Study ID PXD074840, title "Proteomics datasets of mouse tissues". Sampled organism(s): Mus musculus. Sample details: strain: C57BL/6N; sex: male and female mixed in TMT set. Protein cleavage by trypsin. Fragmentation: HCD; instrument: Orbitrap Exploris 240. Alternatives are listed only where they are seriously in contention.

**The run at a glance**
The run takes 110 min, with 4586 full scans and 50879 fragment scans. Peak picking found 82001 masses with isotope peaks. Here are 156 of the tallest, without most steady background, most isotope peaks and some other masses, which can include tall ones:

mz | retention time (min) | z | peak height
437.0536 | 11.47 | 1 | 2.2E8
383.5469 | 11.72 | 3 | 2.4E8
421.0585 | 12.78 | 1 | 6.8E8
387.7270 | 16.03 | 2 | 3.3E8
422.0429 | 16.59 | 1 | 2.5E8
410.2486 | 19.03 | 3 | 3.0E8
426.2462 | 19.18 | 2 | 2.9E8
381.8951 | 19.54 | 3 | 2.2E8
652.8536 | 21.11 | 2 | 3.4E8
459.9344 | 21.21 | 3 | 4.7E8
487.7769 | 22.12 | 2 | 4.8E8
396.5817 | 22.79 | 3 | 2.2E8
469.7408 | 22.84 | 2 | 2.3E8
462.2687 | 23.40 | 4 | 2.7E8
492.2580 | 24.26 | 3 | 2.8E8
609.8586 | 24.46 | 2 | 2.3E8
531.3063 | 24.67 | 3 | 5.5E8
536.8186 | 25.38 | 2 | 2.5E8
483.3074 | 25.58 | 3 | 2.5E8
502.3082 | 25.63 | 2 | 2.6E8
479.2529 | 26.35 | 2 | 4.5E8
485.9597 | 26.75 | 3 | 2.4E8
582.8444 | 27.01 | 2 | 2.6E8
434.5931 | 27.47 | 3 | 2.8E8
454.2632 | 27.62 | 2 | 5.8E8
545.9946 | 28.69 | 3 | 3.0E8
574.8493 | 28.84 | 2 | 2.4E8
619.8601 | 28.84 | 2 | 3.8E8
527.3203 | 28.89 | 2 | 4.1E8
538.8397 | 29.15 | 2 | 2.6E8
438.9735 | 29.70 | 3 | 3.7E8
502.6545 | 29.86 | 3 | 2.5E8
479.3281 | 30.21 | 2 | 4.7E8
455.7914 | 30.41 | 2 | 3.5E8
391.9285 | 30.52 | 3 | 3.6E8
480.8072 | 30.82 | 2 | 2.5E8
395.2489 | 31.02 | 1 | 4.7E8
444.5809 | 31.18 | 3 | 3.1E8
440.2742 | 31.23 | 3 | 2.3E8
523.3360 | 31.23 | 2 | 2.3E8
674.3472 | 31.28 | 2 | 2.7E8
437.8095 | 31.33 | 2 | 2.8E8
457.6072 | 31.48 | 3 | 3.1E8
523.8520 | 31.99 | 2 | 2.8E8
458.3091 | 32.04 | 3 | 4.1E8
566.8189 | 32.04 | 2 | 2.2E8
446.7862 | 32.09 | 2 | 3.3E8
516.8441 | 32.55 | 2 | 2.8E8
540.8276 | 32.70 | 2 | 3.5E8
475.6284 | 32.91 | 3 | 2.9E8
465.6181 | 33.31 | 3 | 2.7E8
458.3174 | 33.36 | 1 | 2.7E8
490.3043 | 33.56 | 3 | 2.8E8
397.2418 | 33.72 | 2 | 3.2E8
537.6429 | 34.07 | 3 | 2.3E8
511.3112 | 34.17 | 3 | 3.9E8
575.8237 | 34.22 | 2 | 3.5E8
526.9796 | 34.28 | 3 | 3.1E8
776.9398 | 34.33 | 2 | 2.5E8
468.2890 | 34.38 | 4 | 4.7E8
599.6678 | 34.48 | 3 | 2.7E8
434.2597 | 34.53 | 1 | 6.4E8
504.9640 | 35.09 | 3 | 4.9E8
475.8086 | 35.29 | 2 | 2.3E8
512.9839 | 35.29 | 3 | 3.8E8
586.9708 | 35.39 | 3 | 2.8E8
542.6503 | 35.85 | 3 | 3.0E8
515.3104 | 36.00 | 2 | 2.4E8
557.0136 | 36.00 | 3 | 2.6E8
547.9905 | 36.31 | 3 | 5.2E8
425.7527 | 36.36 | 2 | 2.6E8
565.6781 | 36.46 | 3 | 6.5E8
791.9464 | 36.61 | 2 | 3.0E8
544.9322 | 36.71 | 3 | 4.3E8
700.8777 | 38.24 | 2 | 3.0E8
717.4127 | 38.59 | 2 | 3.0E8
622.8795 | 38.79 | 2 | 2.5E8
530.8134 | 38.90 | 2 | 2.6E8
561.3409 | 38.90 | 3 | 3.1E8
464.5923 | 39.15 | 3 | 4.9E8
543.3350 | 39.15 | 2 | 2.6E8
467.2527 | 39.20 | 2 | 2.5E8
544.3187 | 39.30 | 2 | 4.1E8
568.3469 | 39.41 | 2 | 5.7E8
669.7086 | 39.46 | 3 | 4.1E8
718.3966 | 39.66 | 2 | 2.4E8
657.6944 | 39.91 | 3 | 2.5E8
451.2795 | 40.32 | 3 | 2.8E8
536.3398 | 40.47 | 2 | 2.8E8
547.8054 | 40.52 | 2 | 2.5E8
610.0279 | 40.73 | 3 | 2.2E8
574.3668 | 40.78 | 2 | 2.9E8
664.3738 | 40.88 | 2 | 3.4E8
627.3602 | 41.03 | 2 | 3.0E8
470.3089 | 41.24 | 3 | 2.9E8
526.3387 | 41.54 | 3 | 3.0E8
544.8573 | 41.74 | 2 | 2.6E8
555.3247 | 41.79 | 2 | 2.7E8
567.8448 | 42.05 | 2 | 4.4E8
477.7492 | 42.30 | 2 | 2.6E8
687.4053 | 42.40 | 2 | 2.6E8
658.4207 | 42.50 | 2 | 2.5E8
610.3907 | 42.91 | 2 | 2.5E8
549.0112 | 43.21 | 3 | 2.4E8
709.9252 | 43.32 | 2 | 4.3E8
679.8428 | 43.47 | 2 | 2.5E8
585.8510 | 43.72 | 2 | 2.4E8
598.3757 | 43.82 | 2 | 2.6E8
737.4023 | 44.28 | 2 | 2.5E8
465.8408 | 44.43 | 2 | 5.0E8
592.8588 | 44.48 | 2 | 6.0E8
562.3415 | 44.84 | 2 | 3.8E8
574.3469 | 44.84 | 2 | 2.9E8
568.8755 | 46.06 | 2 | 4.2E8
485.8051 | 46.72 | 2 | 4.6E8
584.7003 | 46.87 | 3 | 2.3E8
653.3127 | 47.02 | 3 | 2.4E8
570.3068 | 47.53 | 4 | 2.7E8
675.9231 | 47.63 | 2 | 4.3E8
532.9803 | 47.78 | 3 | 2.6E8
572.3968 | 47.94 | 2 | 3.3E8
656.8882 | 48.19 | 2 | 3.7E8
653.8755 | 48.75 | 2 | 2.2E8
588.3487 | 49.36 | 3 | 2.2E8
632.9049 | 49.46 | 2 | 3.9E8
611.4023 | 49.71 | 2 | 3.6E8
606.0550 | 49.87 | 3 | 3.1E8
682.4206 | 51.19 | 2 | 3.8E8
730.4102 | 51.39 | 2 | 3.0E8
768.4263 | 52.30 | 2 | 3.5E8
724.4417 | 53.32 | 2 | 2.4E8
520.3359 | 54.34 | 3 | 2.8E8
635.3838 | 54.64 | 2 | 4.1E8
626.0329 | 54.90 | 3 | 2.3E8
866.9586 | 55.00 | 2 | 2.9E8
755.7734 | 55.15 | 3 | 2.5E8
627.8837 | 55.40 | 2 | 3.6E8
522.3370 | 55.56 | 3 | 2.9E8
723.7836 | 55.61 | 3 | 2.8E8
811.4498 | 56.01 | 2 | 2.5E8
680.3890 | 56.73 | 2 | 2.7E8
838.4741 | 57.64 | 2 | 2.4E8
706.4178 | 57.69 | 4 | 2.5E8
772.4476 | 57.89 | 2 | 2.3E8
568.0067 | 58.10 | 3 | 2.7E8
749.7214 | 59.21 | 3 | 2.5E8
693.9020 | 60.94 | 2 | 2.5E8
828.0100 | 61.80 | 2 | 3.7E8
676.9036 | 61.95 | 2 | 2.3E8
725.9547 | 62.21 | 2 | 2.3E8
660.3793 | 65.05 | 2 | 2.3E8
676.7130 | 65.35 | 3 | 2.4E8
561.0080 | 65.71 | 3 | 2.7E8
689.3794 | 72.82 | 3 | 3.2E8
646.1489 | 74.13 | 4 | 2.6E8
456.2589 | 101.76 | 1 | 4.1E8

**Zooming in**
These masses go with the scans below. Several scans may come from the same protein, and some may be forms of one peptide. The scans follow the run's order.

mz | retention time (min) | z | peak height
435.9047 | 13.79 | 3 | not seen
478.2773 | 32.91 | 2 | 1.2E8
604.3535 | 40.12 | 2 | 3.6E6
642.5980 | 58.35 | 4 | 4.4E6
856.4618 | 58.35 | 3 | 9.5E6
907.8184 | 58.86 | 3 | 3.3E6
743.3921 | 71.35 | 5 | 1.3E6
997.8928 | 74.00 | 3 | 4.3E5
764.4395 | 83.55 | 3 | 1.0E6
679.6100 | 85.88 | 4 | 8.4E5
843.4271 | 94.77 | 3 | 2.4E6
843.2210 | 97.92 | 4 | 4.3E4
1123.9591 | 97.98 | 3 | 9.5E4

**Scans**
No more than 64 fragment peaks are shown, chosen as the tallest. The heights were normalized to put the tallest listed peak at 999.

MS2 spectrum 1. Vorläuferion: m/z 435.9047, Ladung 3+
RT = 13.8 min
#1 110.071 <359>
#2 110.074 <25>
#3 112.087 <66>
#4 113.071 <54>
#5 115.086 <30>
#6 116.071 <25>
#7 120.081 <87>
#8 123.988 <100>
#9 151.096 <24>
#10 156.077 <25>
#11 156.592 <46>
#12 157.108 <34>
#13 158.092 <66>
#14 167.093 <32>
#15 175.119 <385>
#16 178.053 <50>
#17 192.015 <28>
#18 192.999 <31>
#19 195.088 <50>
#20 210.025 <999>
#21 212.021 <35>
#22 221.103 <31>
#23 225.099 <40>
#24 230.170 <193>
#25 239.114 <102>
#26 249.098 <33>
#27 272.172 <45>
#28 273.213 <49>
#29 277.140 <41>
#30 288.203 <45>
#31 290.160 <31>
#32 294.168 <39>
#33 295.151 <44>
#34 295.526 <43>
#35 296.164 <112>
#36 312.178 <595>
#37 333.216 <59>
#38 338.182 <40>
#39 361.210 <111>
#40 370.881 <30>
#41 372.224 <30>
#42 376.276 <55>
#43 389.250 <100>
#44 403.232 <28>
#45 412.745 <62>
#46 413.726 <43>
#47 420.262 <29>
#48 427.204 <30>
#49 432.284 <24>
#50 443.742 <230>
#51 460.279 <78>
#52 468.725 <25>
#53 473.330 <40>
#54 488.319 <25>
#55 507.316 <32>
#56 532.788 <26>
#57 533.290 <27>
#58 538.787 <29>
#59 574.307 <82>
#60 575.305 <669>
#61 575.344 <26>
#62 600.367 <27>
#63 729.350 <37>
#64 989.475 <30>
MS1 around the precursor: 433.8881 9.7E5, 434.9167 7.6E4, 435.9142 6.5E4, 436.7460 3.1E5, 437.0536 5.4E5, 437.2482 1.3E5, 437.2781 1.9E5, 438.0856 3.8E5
Interpretation: no reliable match

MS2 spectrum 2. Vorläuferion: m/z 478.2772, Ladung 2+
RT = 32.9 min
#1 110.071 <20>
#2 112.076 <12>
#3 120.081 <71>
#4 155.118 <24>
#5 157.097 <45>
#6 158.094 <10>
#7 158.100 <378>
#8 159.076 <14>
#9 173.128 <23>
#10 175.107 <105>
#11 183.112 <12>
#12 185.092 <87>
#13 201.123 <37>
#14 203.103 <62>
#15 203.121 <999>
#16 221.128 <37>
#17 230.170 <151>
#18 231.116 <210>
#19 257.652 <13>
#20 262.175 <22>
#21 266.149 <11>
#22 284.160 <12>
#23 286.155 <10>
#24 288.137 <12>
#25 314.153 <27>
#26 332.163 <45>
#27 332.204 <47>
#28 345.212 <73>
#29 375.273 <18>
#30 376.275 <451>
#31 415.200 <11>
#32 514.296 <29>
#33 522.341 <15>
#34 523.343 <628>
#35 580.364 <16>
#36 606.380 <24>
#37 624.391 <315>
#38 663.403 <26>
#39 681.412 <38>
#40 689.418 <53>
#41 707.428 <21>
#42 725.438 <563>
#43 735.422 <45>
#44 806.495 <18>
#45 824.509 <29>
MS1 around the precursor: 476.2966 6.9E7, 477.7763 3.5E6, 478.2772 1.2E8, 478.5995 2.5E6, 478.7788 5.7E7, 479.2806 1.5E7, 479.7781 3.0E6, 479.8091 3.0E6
Interpretation: not identified

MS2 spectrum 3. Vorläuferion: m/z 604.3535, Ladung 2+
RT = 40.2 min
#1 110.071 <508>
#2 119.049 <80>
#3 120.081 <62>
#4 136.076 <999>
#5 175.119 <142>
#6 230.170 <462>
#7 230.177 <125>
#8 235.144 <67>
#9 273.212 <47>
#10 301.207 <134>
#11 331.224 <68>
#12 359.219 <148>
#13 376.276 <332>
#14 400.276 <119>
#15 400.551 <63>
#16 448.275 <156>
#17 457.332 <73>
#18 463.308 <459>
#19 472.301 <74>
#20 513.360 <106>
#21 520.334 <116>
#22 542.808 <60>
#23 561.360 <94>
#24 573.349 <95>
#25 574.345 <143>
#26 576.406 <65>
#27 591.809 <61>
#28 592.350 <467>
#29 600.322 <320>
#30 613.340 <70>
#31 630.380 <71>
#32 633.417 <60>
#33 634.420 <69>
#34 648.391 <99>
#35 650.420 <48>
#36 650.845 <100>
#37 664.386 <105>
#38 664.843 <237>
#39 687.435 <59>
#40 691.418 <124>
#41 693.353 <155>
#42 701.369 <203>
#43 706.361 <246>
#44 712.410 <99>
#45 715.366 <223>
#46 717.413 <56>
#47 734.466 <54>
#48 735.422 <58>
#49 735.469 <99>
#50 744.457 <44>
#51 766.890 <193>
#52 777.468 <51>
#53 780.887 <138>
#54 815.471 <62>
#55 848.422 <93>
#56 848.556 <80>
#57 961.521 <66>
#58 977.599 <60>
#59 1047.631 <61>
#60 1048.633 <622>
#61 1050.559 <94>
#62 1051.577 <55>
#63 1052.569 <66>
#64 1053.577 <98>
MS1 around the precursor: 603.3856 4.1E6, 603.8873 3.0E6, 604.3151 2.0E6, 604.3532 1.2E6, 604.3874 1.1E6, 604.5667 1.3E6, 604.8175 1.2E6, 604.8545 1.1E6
Interpretation: [+229.1629]-YTIGLGQAR - fair
From: Hydroxymethylglutaryl-CoA synthase, cytoplasmic (Hmgcs1, Q8JZK9), if the peptide is right
Ion assignments:
m/z 136.076: imm(Y)
m/z 175.119: y1+
m/z 230.170: intact tag
m/z 664.386: b4+
m/z 777.468: b5+
m/z 815.471: y8+

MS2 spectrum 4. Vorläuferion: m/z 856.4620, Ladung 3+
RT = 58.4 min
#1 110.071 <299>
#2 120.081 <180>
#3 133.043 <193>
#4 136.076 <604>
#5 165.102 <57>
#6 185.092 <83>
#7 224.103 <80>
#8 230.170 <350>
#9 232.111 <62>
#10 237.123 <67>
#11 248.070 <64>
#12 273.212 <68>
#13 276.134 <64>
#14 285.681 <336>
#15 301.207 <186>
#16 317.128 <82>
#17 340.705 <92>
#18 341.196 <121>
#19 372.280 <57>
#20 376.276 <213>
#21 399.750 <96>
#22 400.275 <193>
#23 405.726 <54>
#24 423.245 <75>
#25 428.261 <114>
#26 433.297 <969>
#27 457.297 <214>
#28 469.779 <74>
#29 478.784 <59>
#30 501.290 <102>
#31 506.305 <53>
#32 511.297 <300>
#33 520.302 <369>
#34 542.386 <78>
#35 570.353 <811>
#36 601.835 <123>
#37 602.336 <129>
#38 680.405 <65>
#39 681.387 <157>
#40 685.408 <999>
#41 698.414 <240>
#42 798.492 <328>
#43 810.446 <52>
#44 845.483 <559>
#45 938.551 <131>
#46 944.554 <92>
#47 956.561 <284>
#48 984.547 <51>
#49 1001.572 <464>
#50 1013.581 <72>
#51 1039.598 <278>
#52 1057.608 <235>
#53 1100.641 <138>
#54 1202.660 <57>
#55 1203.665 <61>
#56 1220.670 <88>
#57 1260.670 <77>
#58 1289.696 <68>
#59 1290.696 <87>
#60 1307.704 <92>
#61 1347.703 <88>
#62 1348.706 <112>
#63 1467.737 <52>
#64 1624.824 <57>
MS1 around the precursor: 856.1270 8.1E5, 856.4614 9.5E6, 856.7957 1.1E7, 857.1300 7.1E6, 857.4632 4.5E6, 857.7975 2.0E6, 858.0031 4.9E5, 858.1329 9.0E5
Interpretation: [+229.1629]-AVGIDLGTTYSC[+57.0215]VGVFQHGK[+229.1629] - firm
From: Heat shock cognate 71 kDa protein (Hspa8, P63017)
Ion assignments:
m/z 110.071: imm(H)
m/z 120.081: imm(F)
m/z 133.043: imm(C(cam))
m/z 136.076: imm(Y)
m/z 230.170: intact tag
m/z 248.070: int SC[+57.0215]
m/z 273.212: a1+
m/z 276.134: int FQ
m/z 285.681: y3++
m/z 301.207: b1+
m/z 317.128: int C[+57.0215]VG
m/z 341.196: y4-NH3++
m/z 372.280: a2+
m/z 376.276: y1+
m/z 400.275: b2+
m/z 423.245: y5++
m/z 433.297: y2+
m/z 457.297: b3+
m/z 501.290: y7++
m/z 570.353: y3+
m/z 680.405: y4-H2O+
m/z 681.387: y4-NH3+
m/z 685.408: b5+
m/z 698.414: y4+
m/z 798.492: b6+
m/z 845.483: y5+
m/z 938.551: b8-H2O+
m/z 944.554: y6+
m/z 956.561: b8+
m/z 984.547: y7-NH3+
m/z 1001.572: y7+
m/z 1039.598: b9-H2O+
m/z 1057.608: b9+
m/z 1100.641: y8+
m/z 1202.660: b10-H2O+
m/z 1203.665: b10-H2O+ isotope
m/z 1220.670: b10+
m/z 1260.670: y9+
m/z 1289.696: b11-H2O+
m/z 1290.696: b11-H2O+ isotope
m/z 1307.704: b11+
m/z 1347.703: y10+
m/z 1348.706: y10+ isotope
m/z 1467.737: b12+

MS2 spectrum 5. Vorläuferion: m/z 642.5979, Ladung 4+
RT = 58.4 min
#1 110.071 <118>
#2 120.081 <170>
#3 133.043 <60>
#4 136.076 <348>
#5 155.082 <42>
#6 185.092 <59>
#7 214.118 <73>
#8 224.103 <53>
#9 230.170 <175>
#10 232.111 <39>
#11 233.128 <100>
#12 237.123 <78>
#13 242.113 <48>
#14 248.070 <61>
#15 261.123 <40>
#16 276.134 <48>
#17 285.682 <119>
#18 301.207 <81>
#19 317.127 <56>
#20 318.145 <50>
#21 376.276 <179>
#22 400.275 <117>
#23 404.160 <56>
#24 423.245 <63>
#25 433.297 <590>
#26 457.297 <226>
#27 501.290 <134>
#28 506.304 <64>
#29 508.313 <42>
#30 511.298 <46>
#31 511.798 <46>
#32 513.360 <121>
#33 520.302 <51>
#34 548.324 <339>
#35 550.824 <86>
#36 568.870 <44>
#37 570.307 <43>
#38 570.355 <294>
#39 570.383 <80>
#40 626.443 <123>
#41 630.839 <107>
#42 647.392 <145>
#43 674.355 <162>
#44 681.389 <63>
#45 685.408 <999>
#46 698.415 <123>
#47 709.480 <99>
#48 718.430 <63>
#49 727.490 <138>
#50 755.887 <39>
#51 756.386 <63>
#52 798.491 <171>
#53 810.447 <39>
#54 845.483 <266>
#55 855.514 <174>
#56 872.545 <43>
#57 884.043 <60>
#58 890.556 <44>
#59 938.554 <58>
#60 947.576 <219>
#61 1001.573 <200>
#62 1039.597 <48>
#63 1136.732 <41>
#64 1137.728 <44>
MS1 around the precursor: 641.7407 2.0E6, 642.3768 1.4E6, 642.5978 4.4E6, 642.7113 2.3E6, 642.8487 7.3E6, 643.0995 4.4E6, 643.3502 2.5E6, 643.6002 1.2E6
The same neutral mass as scan 4, at another charge and at about the same time. The peaks in common include scan 4's y2+, y3+, y3++, y4+, y5+, y5++, y7+ and y7++.
Interpretation: [+229.1629]-AVGIDLGTTYSC[+57.0215]VGVFQHGK[+229.1629] - firm
From: Heat shock cognate 71 kDa protein (Hspa8, P63017)
Ion assignments:
m/z 110.071: imm(H)
m/z 120.081: imm(F)
m/z 133.043: imm(C(cam))
m/z 136.076: imm(Y)
m/z 230.170: intact tag
m/z 248.070: int SC[+57.0215]
m/z 276.134: int FQ
m/z 285.682: y3++
m/z 301.207: b1+
m/z 317.127: int C[+57.0215]VG
m/z 376.276: y1+
m/z 400.275: b2+
m/z 404.160: int SC[+57.0215]VG
m/z 423.245: y5++
m/z 433.297: y2+
m/z 457.297: b3+
m/z 501.290: y7++
m/z 550.824: y8++
m/z 570.355: y3+
m/z 570.383: b4+
m/z 630.839: y9++
m/z 674.355: y10++
m/z 681.389: y4-NH3+
m/z 685.408: b5+
m/z 698.415: y4+
m/z 755.887: y11++
m/z 756.386: y11++ isotope
m/z 798.491: b6+
m/z 845.483: y5+
m/z 855.514: b7+
m/z 938.554: b8-H2O+
m/z 1001.573: y7+
m/z 1039.597: b9-H2O+

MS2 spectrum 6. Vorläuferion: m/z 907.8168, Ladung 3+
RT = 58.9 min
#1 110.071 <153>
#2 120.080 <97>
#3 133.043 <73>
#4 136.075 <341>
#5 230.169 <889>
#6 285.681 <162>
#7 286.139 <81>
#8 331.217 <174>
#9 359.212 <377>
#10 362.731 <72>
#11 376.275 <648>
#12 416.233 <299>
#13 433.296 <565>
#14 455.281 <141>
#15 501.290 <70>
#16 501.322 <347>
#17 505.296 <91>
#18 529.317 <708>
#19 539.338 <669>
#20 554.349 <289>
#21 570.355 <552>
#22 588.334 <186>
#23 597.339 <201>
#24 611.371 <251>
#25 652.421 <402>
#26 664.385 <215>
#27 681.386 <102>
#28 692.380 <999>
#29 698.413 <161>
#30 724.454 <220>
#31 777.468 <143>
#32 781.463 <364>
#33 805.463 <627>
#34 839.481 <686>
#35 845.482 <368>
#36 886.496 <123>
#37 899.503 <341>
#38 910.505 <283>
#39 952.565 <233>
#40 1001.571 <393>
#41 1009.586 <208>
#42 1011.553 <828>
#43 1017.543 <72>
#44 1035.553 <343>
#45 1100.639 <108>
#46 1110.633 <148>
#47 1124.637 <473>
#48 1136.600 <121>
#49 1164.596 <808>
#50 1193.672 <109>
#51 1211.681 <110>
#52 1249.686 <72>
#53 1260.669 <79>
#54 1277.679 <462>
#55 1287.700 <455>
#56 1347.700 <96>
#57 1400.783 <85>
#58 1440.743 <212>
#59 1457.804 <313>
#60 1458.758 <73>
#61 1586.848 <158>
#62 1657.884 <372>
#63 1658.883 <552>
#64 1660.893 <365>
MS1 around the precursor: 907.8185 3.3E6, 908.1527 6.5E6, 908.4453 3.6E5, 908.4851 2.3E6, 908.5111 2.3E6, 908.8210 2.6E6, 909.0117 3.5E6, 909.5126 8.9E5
Compared with scan 4, the neutral mass is about 154.06 Da heavier. The peaks in common include scan 4's y3++, y4+, y5+, y7+, y7++, y8+, y9+ and y10+. Shifted by that mass: scan 4's b1+ to 455.281 (b3+ here), b2+ to 554.349 (b4+ here), b3+ to 611.371 (b5+ here), b5+ to 839.481 (b7+ here), b6+ to 952.565 (b8+ here).
Interpretation: [+229.1629]-GPAVGIDLGTTYSC[+57.0215]VGVFQHGK[+229.1629] - firm
From: Heat shock cognate 71 kDa protein (Hspa8, P63017)
Ion assignments:
m/z 110.071: imm(H)
m/z 120.080: imm(F)
m/z 133.043: imm(C(cam))
m/z 136.075: imm(Y)
m/z 230.169: intact tag
m/z 285.681: y3++
m/z 286.139: int GID
m/z 376.275: y1+
m/z 433.296: y2+
m/z 455.281: b3+
m/z 501.290: y7++
m/z 554.349: b4+
m/z 570.355: y3+
m/z 611.371: b5+
m/z 681.386: y4-NH3+
m/z 698.413: y4+
m/z 724.454: b6+
m/z 839.481: b7+
m/z 845.482: y5+
m/z 952.565: b8+
m/z 1001.571: y7+
m/z 1009.586: b9+
m/z 1100.639: y8+
m/z 1110.633: b10+
m/z 1193.672: b11-H2O+
m/z 1211.681: b11+
m/z 1260.669: y9+
m/z 1347.700: y10+
Probable second peptide in the scan: [+229.1629]-EGLYITEEIYK[+229.1629], 2+, precursor 908.51. Ions: b2+ 416.233, b3+ 529.317, y2+ 539.338, y3+ 652.421, b4+ 692.380, y4+ 781.463, b5+ 805.463, y5+ 910.505, y6+ 1011.553, b7+ 1035.553, y7+ 1124.637, b8+ 1164.596, b9+ 1277.679, y8+ 1287.700, y9+ 1400.783, b10+ 1440.743, y10+ 1457.804

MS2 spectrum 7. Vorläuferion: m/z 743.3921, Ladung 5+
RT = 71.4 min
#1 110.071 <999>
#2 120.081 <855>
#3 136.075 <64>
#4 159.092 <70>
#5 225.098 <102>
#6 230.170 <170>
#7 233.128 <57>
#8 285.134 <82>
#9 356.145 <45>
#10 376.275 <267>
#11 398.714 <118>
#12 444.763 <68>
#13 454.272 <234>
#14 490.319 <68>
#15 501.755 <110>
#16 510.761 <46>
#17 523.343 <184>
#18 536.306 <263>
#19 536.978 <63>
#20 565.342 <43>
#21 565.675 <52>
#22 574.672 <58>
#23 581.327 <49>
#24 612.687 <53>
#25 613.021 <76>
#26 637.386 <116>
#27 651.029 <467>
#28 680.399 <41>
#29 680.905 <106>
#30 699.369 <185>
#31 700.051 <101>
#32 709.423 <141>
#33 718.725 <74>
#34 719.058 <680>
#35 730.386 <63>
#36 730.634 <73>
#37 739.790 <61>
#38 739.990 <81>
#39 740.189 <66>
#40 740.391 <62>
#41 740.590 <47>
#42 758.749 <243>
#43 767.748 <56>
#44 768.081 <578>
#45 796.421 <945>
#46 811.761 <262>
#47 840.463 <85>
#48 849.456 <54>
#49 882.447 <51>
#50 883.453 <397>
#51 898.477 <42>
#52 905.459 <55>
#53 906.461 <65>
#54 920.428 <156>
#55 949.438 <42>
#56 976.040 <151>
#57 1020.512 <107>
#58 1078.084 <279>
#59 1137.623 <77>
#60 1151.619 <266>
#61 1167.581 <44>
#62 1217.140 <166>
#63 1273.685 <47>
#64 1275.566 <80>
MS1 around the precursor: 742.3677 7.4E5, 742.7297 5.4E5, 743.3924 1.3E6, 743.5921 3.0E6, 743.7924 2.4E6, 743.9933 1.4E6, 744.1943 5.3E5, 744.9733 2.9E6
Interpretation: [+229.1629]-EGK[+229.1629]DK[+229.1629]DFTLNDFGFMIFHSPYC[+57.0215]K[+229.1629] - firm
From: Hydroxymethylglutaryl-CoA synthase, cytoplasmic (Hmgcs1, Q8JZK9)
Ion assignments:
m/z 110.071: imm(H)
m/z 120.081: imm(F)
m/z 136.075: imm(Y)
m/z 225.098: int HS
m/z 230.170: intact tag
m/z 285.134: int FH
m/z 376.275: y1+
m/z 398.714: y4++
m/z 444.763: b4++
m/z 454.272: b6+++
m/z 501.755: y6-H2O++
m/z 510.761: y6++
m/z 536.306: y2+
m/z 536.978: b8+++
m/z 574.672: b9+++
m/z 612.687: b10+++
m/z 613.021: b10+++ isotope
m/z 651.029: b11+++
m/z 680.905: b6++
m/z 699.369: y3+
m/z 700.051: b12+++
m/z 719.058: b13+++
m/z 739.790: parent-H2O^5
m/z 739.990: parent-NH3^5
m/z 740.189: parent-NH3^5 isotope
m/z 740.391: parent-NH3^5 2nd isotope
m/z 740.590: parent-NH3^5 3rd isotope
m/z 768.081: b14+++
m/z 796.421: y4+
m/z 811.761: b15+++
m/z 849.456: b16+++
m/z 883.453: y5+
m/z 898.477: b17+++
m/z 976.040: b11++
m/z 1020.512: y6+
m/z 1078.084: b13++
m/z 1151.619: b14++
m/z 1167.581: y7+
m/z 1217.140: b15++
m/z 1273.685: b16++

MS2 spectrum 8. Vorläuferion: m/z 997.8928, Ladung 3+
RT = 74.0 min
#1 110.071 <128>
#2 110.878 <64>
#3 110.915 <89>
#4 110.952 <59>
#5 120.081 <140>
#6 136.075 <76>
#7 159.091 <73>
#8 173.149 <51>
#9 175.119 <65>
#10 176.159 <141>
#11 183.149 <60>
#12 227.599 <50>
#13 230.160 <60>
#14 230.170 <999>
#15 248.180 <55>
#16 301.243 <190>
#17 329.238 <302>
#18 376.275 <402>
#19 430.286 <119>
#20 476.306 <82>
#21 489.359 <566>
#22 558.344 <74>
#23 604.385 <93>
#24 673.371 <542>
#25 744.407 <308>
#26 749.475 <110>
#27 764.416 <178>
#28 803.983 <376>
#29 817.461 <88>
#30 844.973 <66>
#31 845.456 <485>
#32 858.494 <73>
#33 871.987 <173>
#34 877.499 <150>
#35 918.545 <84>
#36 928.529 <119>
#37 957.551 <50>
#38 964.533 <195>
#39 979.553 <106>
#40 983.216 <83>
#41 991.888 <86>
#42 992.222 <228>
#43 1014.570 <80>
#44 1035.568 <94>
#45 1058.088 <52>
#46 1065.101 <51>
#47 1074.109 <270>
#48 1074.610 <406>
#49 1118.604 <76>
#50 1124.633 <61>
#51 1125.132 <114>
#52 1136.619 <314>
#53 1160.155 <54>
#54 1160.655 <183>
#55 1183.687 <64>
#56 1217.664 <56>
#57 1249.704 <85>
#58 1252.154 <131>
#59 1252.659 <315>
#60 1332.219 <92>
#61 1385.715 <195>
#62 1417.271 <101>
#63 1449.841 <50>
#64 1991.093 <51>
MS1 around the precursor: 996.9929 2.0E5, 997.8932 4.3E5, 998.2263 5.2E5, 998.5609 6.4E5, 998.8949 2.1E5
Interpretation: [+229.1629]-VTQDATPGSALDK[+229.1629]ITASLC[+57.0215]DLK[+229.1629] - firm
From: Hydroxymethylglutaryl-CoA synthase, cytoplasmic (Hmgcs1, Q8JZK9)
Ion assignments:
m/z 230.170: intact tag
m/z 301.243: a1+
m/z 329.238: b1+
m/z 376.275: y1+
m/z 430.286: b2+
m/z 489.359: y2+
m/z 558.344: b3+
m/z 604.385: y3+
m/z 673.371: b4+
m/z 744.407: b5+
m/z 764.416: y4+
m/z 803.983: y10++
m/z 817.461: a6+
m/z 845.456: b6+
m/z 871.987: b13++
m/z 877.499: y5+
m/z 928.529: b14++
m/z 964.533: y6+
m/z 991.888: parent-H2O+++
m/z 992.222: parent-NH3+++
m/z 1014.570: b16++
m/z 1035.568: y7+
m/z 1058.088: b17++
m/z 1065.101: y16-H2O++
m/z 1074.109: y16++
m/z 1074.610: y16++ isotope
m/z 1118.604: y8-H2O+
m/z 1124.633: y17++
m/z 1125.132: y17++ isotope
m/z 1136.619: y8+
m/z 1160.155: y18++
m/z 1217.664: y19++
m/z 1249.704: y9+
m/z 1252.154: b20++
m/z 1252.659: b20++ isotope
m/z 1332.219: y21++
m/z 1385.715: b12+

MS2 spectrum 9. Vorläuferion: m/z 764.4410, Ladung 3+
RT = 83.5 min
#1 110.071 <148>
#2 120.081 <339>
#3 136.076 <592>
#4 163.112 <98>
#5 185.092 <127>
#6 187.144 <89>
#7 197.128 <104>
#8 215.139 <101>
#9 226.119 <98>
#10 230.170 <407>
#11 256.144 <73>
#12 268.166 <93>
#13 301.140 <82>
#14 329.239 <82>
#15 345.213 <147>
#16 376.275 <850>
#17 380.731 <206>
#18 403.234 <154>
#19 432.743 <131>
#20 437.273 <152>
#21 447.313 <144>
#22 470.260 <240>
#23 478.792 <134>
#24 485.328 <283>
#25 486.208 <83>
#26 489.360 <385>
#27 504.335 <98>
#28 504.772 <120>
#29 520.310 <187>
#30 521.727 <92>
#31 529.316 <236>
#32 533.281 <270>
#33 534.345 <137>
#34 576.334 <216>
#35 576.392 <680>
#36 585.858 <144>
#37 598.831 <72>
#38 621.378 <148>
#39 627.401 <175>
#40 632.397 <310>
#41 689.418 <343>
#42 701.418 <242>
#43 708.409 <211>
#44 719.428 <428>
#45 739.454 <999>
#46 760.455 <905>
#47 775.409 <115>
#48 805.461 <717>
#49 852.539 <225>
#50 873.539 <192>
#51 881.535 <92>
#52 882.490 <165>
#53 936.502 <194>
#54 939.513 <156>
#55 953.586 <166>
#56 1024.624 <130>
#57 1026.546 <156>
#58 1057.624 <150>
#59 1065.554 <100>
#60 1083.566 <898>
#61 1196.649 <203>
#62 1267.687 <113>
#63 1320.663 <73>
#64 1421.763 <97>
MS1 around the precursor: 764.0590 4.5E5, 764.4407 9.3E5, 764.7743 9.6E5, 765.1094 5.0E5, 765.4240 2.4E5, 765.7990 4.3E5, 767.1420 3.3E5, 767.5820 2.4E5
Interpretation: [+229.1629]-VGVFSYGSGLAATLYSLK[+229.1629] - firm
From: Hydroxymethylglutaryl-CoA synthase, cytoplasmic (Hmgcs1, Q8JZK9)
Ion assignments:
m/z 120.081: imm(F)
m/z 136.076: imm(Y)
m/z 187.144: int TL-CO
m/z 197.128: int TL-H2O
m/z 215.139: int TL
m/z 230.170: intact tag
m/z 329.239: b1+
m/z 376.275: y1+
m/z 485.328: b3+
m/z 489.360: y2+
m/z 576.392: y3+
m/z 632.397: b4+
m/z 701.418: b5-H2O+
m/z 719.428: b5+
m/z 739.454: y4+
m/z 852.539: y5+
m/z 882.490: b6+
m/z 939.513: b7+
m/z 953.586: y6+
m/z 1024.624: y7+
m/z 1026.546: b8+
m/z 1065.554: b9-H2O+
m/z 1083.566: b9+
m/z 1196.649: b10+
m/z 1267.687: b11+
m/z 1421.763: b13-H2O+

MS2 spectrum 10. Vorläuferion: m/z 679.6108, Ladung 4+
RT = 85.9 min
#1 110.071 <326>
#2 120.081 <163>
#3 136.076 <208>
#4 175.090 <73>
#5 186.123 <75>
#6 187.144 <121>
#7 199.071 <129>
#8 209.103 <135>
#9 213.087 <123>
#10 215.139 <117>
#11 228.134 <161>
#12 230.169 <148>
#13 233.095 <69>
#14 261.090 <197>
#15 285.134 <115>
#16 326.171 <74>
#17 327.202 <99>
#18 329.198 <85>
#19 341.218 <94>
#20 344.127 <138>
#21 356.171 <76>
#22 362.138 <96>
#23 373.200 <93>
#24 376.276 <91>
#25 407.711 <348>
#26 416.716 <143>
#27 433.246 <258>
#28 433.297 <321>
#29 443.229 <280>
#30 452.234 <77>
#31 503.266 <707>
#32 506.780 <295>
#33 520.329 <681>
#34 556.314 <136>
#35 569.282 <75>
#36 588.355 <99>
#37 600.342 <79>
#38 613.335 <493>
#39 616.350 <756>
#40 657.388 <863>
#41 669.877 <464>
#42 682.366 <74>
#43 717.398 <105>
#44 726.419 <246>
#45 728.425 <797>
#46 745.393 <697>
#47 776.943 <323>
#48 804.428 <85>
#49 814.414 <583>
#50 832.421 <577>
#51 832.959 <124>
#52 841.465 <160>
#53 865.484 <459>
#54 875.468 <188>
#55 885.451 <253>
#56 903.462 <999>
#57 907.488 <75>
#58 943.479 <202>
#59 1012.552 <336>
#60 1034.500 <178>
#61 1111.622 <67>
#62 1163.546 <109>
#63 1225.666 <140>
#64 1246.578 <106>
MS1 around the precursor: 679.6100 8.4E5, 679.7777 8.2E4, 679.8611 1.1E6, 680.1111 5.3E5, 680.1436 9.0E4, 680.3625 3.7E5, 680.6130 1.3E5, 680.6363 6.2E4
Interpretation: [+229.1629]-GSELESAMETLINVFHAHSGK[+229.1629] - firm
From: Protein S100 (S100a1, Q91V77)
Ion assignments:
m/z 110.071: imm(H)
m/z 120.081: imm(F)
m/z 187.144: int TL-CO
m/z 209.103: int HA
m/z 215.139: int TL
m/z 228.134: int IN
m/z 230.169: intact tag
m/z 233.095: int ME-CO
m/z 261.090: int ME
m/z 285.134: int FH
m/z 327.202: int INV
m/z 329.198: y4++
m/z 341.218: int LIN
m/z 344.127: int MET-H2O
m/z 356.171: int FHA
m/z 362.138: int MET
m/z 376.276: y1+
m/z 433.246: y6++
m/z 433.297: y2+
m/z 503.266: b3+
m/z 506.780: y7++
m/z 520.329: y3+
m/z 556.314: y8++
m/z 588.355: a4+
m/z 613.335: y9++
m/z 616.350: b4+
m/z 657.388: y4+
m/z 669.877: y10++
m/z 717.398: a5+
m/z 726.419: y11++
m/z 728.425: y5+
m/z 745.393: b5+
m/z 776.943: y12++
m/z 804.428: a6+
m/z 814.414: b6-H2O+
m/z 832.421: b6+
m/z 832.959: y13-NH3++
m/z 841.465: y13++
m/z 865.484: y6+
m/z 875.468: a7+
m/z 885.451: b7-H2O+
m/z 903.462: b7+
m/z 1012.552: y7+
m/z 1034.500: b8+
m/z 1111.622: y8+
m/z 1163.546: b9+
m/z 1225.666: y9+
m/z 1246.578: b10-H2O+

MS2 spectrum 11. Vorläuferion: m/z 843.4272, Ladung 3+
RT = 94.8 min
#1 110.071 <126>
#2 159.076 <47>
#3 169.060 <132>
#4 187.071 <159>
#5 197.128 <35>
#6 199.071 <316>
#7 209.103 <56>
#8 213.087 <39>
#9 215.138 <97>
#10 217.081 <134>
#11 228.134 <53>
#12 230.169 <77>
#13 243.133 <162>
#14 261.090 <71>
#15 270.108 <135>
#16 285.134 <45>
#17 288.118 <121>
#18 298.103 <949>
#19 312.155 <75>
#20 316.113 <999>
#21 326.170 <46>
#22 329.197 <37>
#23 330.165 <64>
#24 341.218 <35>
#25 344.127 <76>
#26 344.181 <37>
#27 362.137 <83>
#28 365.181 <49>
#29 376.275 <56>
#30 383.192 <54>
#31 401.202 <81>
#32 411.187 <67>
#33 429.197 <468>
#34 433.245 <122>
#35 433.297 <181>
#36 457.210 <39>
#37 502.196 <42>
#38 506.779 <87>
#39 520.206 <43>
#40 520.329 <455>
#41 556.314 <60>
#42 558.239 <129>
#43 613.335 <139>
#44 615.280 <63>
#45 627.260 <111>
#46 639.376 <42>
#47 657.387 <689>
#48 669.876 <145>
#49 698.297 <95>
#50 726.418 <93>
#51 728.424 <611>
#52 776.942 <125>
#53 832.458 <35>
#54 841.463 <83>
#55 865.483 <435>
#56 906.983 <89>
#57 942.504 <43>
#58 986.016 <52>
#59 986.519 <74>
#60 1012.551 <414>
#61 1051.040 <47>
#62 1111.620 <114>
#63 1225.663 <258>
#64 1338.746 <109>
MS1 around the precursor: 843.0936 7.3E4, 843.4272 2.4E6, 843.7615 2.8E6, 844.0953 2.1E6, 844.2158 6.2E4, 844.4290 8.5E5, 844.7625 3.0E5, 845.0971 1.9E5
Compared with scan 10, the neutral mass is about 187.15 Da lighter. Recurring here: scan 10's y8+, y8++, y9+, y9++, y10++, y11++, y12++ and y13++. Shifted by that mass: that scan's b3+ to 316.113, b4+ to 429.197, b5+ to 558.239.
Interpretation: [+42.0106]-GSELESAMETLINVFHAHSGK[+229.1629] - firm
From: Protein S100 (S100a1, Q91V77)
Ion assignments:
m/z 110.071: imm(H)
m/z 159.076: a2+
m/z 169.060: b2-H2O+
m/z 187.071: b2+
m/z 197.128: int TL-H2O
m/z 199.071: int SE-H2O
m/z 209.103: int HA
m/z 215.138: int TL
m/z 217.081: int SE
m/z 228.134: int IN
m/z 230.169: intact tag
m/z 243.133: int EL
m/z 261.090: int ME
m/z 285.134: int FH
m/z 288.118: a3+
m/z 298.103: b3-H2O+
m/z 312.155: int SEL-H2O
m/z 316.113: b3+
m/z 326.170: int ETL-H2O
m/z 329.197: y4++
m/z 330.165: int SEL
m/z 341.218: int LIN
m/z 344.127: int MET-H2O
m/z 344.181: int ETL
m/z 362.137: int MET
m/z 376.275: y1+
m/z 401.202: a4+
m/z 411.187: b4-H2O+
m/z 429.197: b4+
m/z 433.245: y6++
m/z 433.297: y2+
m/z 506.779: y7++
m/z 520.329: y3+
m/z 556.314: y8++
m/z 558.239: b5+
m/z 613.335: y9++
m/z 627.260: b6-H2O+
m/z 639.376: y4-H2O+
m/z 657.387: y4+
m/z 669.876: y10++
m/z 698.297: b7-H2O+
m/z 726.418: y11++
m/z 728.424: y5+
m/z 776.942: y12++
m/z 832.458: y13-H2O++
m/z 841.463: y13++
m/z 865.483: y6+
m/z 906.983: y14++
m/z 942.504: y15++
m/z 986.016: y16++
m/z 986.519: y16++ isotope
m/z 1012.551: y7+
m/z 1111.620: y8+
m/z 1225.663: y9+
m/z 1338.746: y10+

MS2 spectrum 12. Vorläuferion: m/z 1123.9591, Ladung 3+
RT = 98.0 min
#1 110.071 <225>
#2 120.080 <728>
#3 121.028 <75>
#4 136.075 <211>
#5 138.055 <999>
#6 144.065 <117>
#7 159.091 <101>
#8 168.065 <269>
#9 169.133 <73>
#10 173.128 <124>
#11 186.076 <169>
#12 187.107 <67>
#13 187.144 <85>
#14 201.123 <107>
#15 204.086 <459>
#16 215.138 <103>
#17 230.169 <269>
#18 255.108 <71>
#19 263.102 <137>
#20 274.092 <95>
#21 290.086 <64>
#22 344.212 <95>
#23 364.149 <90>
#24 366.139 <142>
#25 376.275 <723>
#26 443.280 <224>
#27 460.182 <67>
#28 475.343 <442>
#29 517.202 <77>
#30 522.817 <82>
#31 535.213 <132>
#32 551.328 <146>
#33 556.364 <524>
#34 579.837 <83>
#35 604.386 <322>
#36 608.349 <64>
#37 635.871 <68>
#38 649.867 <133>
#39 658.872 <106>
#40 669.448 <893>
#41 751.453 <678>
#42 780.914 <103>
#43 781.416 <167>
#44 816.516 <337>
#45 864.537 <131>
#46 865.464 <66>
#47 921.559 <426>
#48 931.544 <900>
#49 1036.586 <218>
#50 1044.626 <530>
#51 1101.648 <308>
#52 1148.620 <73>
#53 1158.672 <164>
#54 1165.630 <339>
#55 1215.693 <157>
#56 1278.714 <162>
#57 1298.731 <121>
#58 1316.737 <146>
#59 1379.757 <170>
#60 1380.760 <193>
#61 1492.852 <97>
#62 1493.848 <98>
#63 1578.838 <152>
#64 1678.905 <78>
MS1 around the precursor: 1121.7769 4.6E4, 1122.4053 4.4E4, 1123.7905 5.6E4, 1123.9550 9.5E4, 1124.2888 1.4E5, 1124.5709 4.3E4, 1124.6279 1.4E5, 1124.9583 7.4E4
Interpretation: [+229.1629]-NVLIFDLGGGTFDVSILTIEDGIFEVK[+229.1629] - firm
From: Heat shock cognate 71 kDa protein (Hspa8, P63017) (or a close relative)
Ion assignments:
m/z 120.080: imm(F)
m/z 173.128: int SI-CO
m/z 187.107: int VS
m/z 187.144: int LT-CO
m/z 201.123: int SI
m/z 215.138: int LT
m/z 230.169: intact tag
m/z 263.102: int FD
m/z 344.212: b1+
m/z 364.149: int TFD
m/z 376.275: y1+
m/z 443.280: b2+
m/z 475.343: y2+
m/z 556.364: b3+
m/z 604.386: y3+
m/z 669.448: b4+
m/z 751.453: y4+
m/z 816.516: b5+
m/z 864.537: y5+
m/z 921.559: y6+
m/z 931.544: b6+
m/z 1036.586: y7+
m/z 1044.626: b7+
m/z 1101.648: b8+
m/z 1158.672: b9+
m/z 1165.630: y8+
m/z 1215.693: b10+
m/z 1278.714: y9+
m/z 1298.731: b11-H2O+
m/z 1316.737: b11+
m/z 1379.757: y10+
m/z 1380.760: y10+ isotope
m/z 1492.852: y11+
m/z 1493.848: y11+ isotope
m/z 1578.838: b13+

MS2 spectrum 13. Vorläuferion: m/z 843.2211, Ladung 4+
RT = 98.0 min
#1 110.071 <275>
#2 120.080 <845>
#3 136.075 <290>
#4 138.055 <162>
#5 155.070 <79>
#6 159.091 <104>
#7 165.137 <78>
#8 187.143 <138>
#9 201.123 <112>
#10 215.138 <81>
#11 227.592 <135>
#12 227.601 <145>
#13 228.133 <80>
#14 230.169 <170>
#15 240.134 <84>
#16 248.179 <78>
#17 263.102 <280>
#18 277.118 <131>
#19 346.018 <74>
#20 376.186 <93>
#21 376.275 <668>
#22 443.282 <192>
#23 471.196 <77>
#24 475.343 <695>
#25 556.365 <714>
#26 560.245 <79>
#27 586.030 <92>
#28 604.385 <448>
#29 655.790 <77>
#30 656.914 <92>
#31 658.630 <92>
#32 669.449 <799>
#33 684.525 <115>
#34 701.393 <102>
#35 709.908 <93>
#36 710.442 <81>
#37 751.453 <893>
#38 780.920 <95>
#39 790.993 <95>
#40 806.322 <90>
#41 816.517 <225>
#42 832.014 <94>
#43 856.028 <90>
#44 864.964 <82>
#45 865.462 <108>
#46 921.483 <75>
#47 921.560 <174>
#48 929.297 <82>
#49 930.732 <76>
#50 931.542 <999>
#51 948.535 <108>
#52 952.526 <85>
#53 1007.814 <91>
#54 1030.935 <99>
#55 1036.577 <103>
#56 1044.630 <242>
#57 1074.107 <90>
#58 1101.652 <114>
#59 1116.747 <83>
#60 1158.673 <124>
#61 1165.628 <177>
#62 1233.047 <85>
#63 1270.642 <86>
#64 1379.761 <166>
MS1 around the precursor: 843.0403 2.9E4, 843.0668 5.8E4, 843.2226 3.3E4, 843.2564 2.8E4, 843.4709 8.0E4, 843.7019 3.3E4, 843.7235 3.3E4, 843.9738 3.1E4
Same neutral mass as scan 12, at another charge and at about the same time. Shared peaks include that scan's y1+, y2+, y3+, y4+, y6+, y7+, y8+ and y10+.
Interpretation: [+229.1629]-NVLIFDLGGGTFDVSILTIEDGIFEVK[+229.1629] - firm
From: Heat shock cognate 71 kDa protein (Hspa8, P63017) (or a close relative)
Ion assignments:
m/z 120.080: imm(F)
m/z 187.143: int LT-CO
m/z 201.123: int SI
m/z 215.138: int LT
m/z 228.133: int LGG
m/z 230.169: intact tag
m/z 263.102: int FD
m/z 277.118: int FE
m/z 376.186: int IFD
m/z 376.275: y1+
m/z 443.282: b2+
m/z 475.343: y2+
m/z 556.365: b3+
m/z 604.385: y3+
m/z 669.449: b4+
m/z 751.453: y4+
m/z 816.517: b5+
m/z 921.560: y6+
m/z 931.542: b6+
m/z 1036.577: y7+
m/z 1044.630: b7+
m/z 1101.652: b8+
m/z 1158.673: b9+
m/z 1165.628: y8+
m/z 1379.761: y10+

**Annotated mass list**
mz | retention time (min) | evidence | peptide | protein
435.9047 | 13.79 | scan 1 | unassigned | -
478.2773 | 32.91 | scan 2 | unassigned | -
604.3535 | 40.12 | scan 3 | [+229.1629]-YTIGLGQAR (uncertain) | Hmgcs1, if the peptide is right
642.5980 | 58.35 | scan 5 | [+229.1629]-AVGIDLGTTYSC[+57.0215]VGVFQHGK[+229.1629] | Hspa8
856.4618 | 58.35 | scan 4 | [+229.1629]-AVGIDLGTTYSC[+57.0215]VGVFQHGK[+229.1629] | Hspa8
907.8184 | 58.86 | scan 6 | [+229.1629]-GPAVGIDLGTTYSC[+57.0215]VGVFQHGK[+229.1629] | Hspa8
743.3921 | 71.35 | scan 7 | [+229.1629]-EGK[+229.1629]DK[+229.1629]DFTLNDFGFMIFHSPYC[+57.0215]K[+229.1629] | Hmgcs1
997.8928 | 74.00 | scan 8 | [+229.1629]-VTQDATPGSALDK[+229.1629]ITASLC[+57.0215]DLK[+229.1629] | Hmgcs1
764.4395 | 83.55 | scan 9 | [+229.1629]-VGVFSYGSGLAATLYSLK[+229.1629] | Hmgcs1
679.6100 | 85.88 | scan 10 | [+229.1629]-GSELESAMETLINVFHAHSGK[+229.1629] | S100a1
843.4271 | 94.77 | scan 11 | [+42.0106]-GSELESAMETLINVFHAHSGK[+229.1629] | S100a1
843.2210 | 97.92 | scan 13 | [+229.1629]-NVLIFDLGGGTFDVSILTIEDGIFEVK[+229.1629] | Hspa8 (or a close relative)
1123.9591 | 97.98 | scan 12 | [+229.1629]-NVLIFDLGGGTFDVSILTIEDGIFEVK[+229.1629] | Hspa8 (or a close relative)

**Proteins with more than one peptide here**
- Scans 4, 5, 6, 12 and 13: 3 peptides of Heat shock cognate 71 kDa protein (Hspa8, P63017). These scans cover residues 4-25 and 194-220 of its 646 residues. 1 of the peptides could also come from a close relative.
- Scans 7, 8 and 9: 3 peptides of Hydroxymethylglutaryl-CoA synthase, cytoplasmic (Hmgcs1, Q8JZK9). These scans cover residues 247-269 and 370-409 of its 520 residues. Scan 3 may belong here too.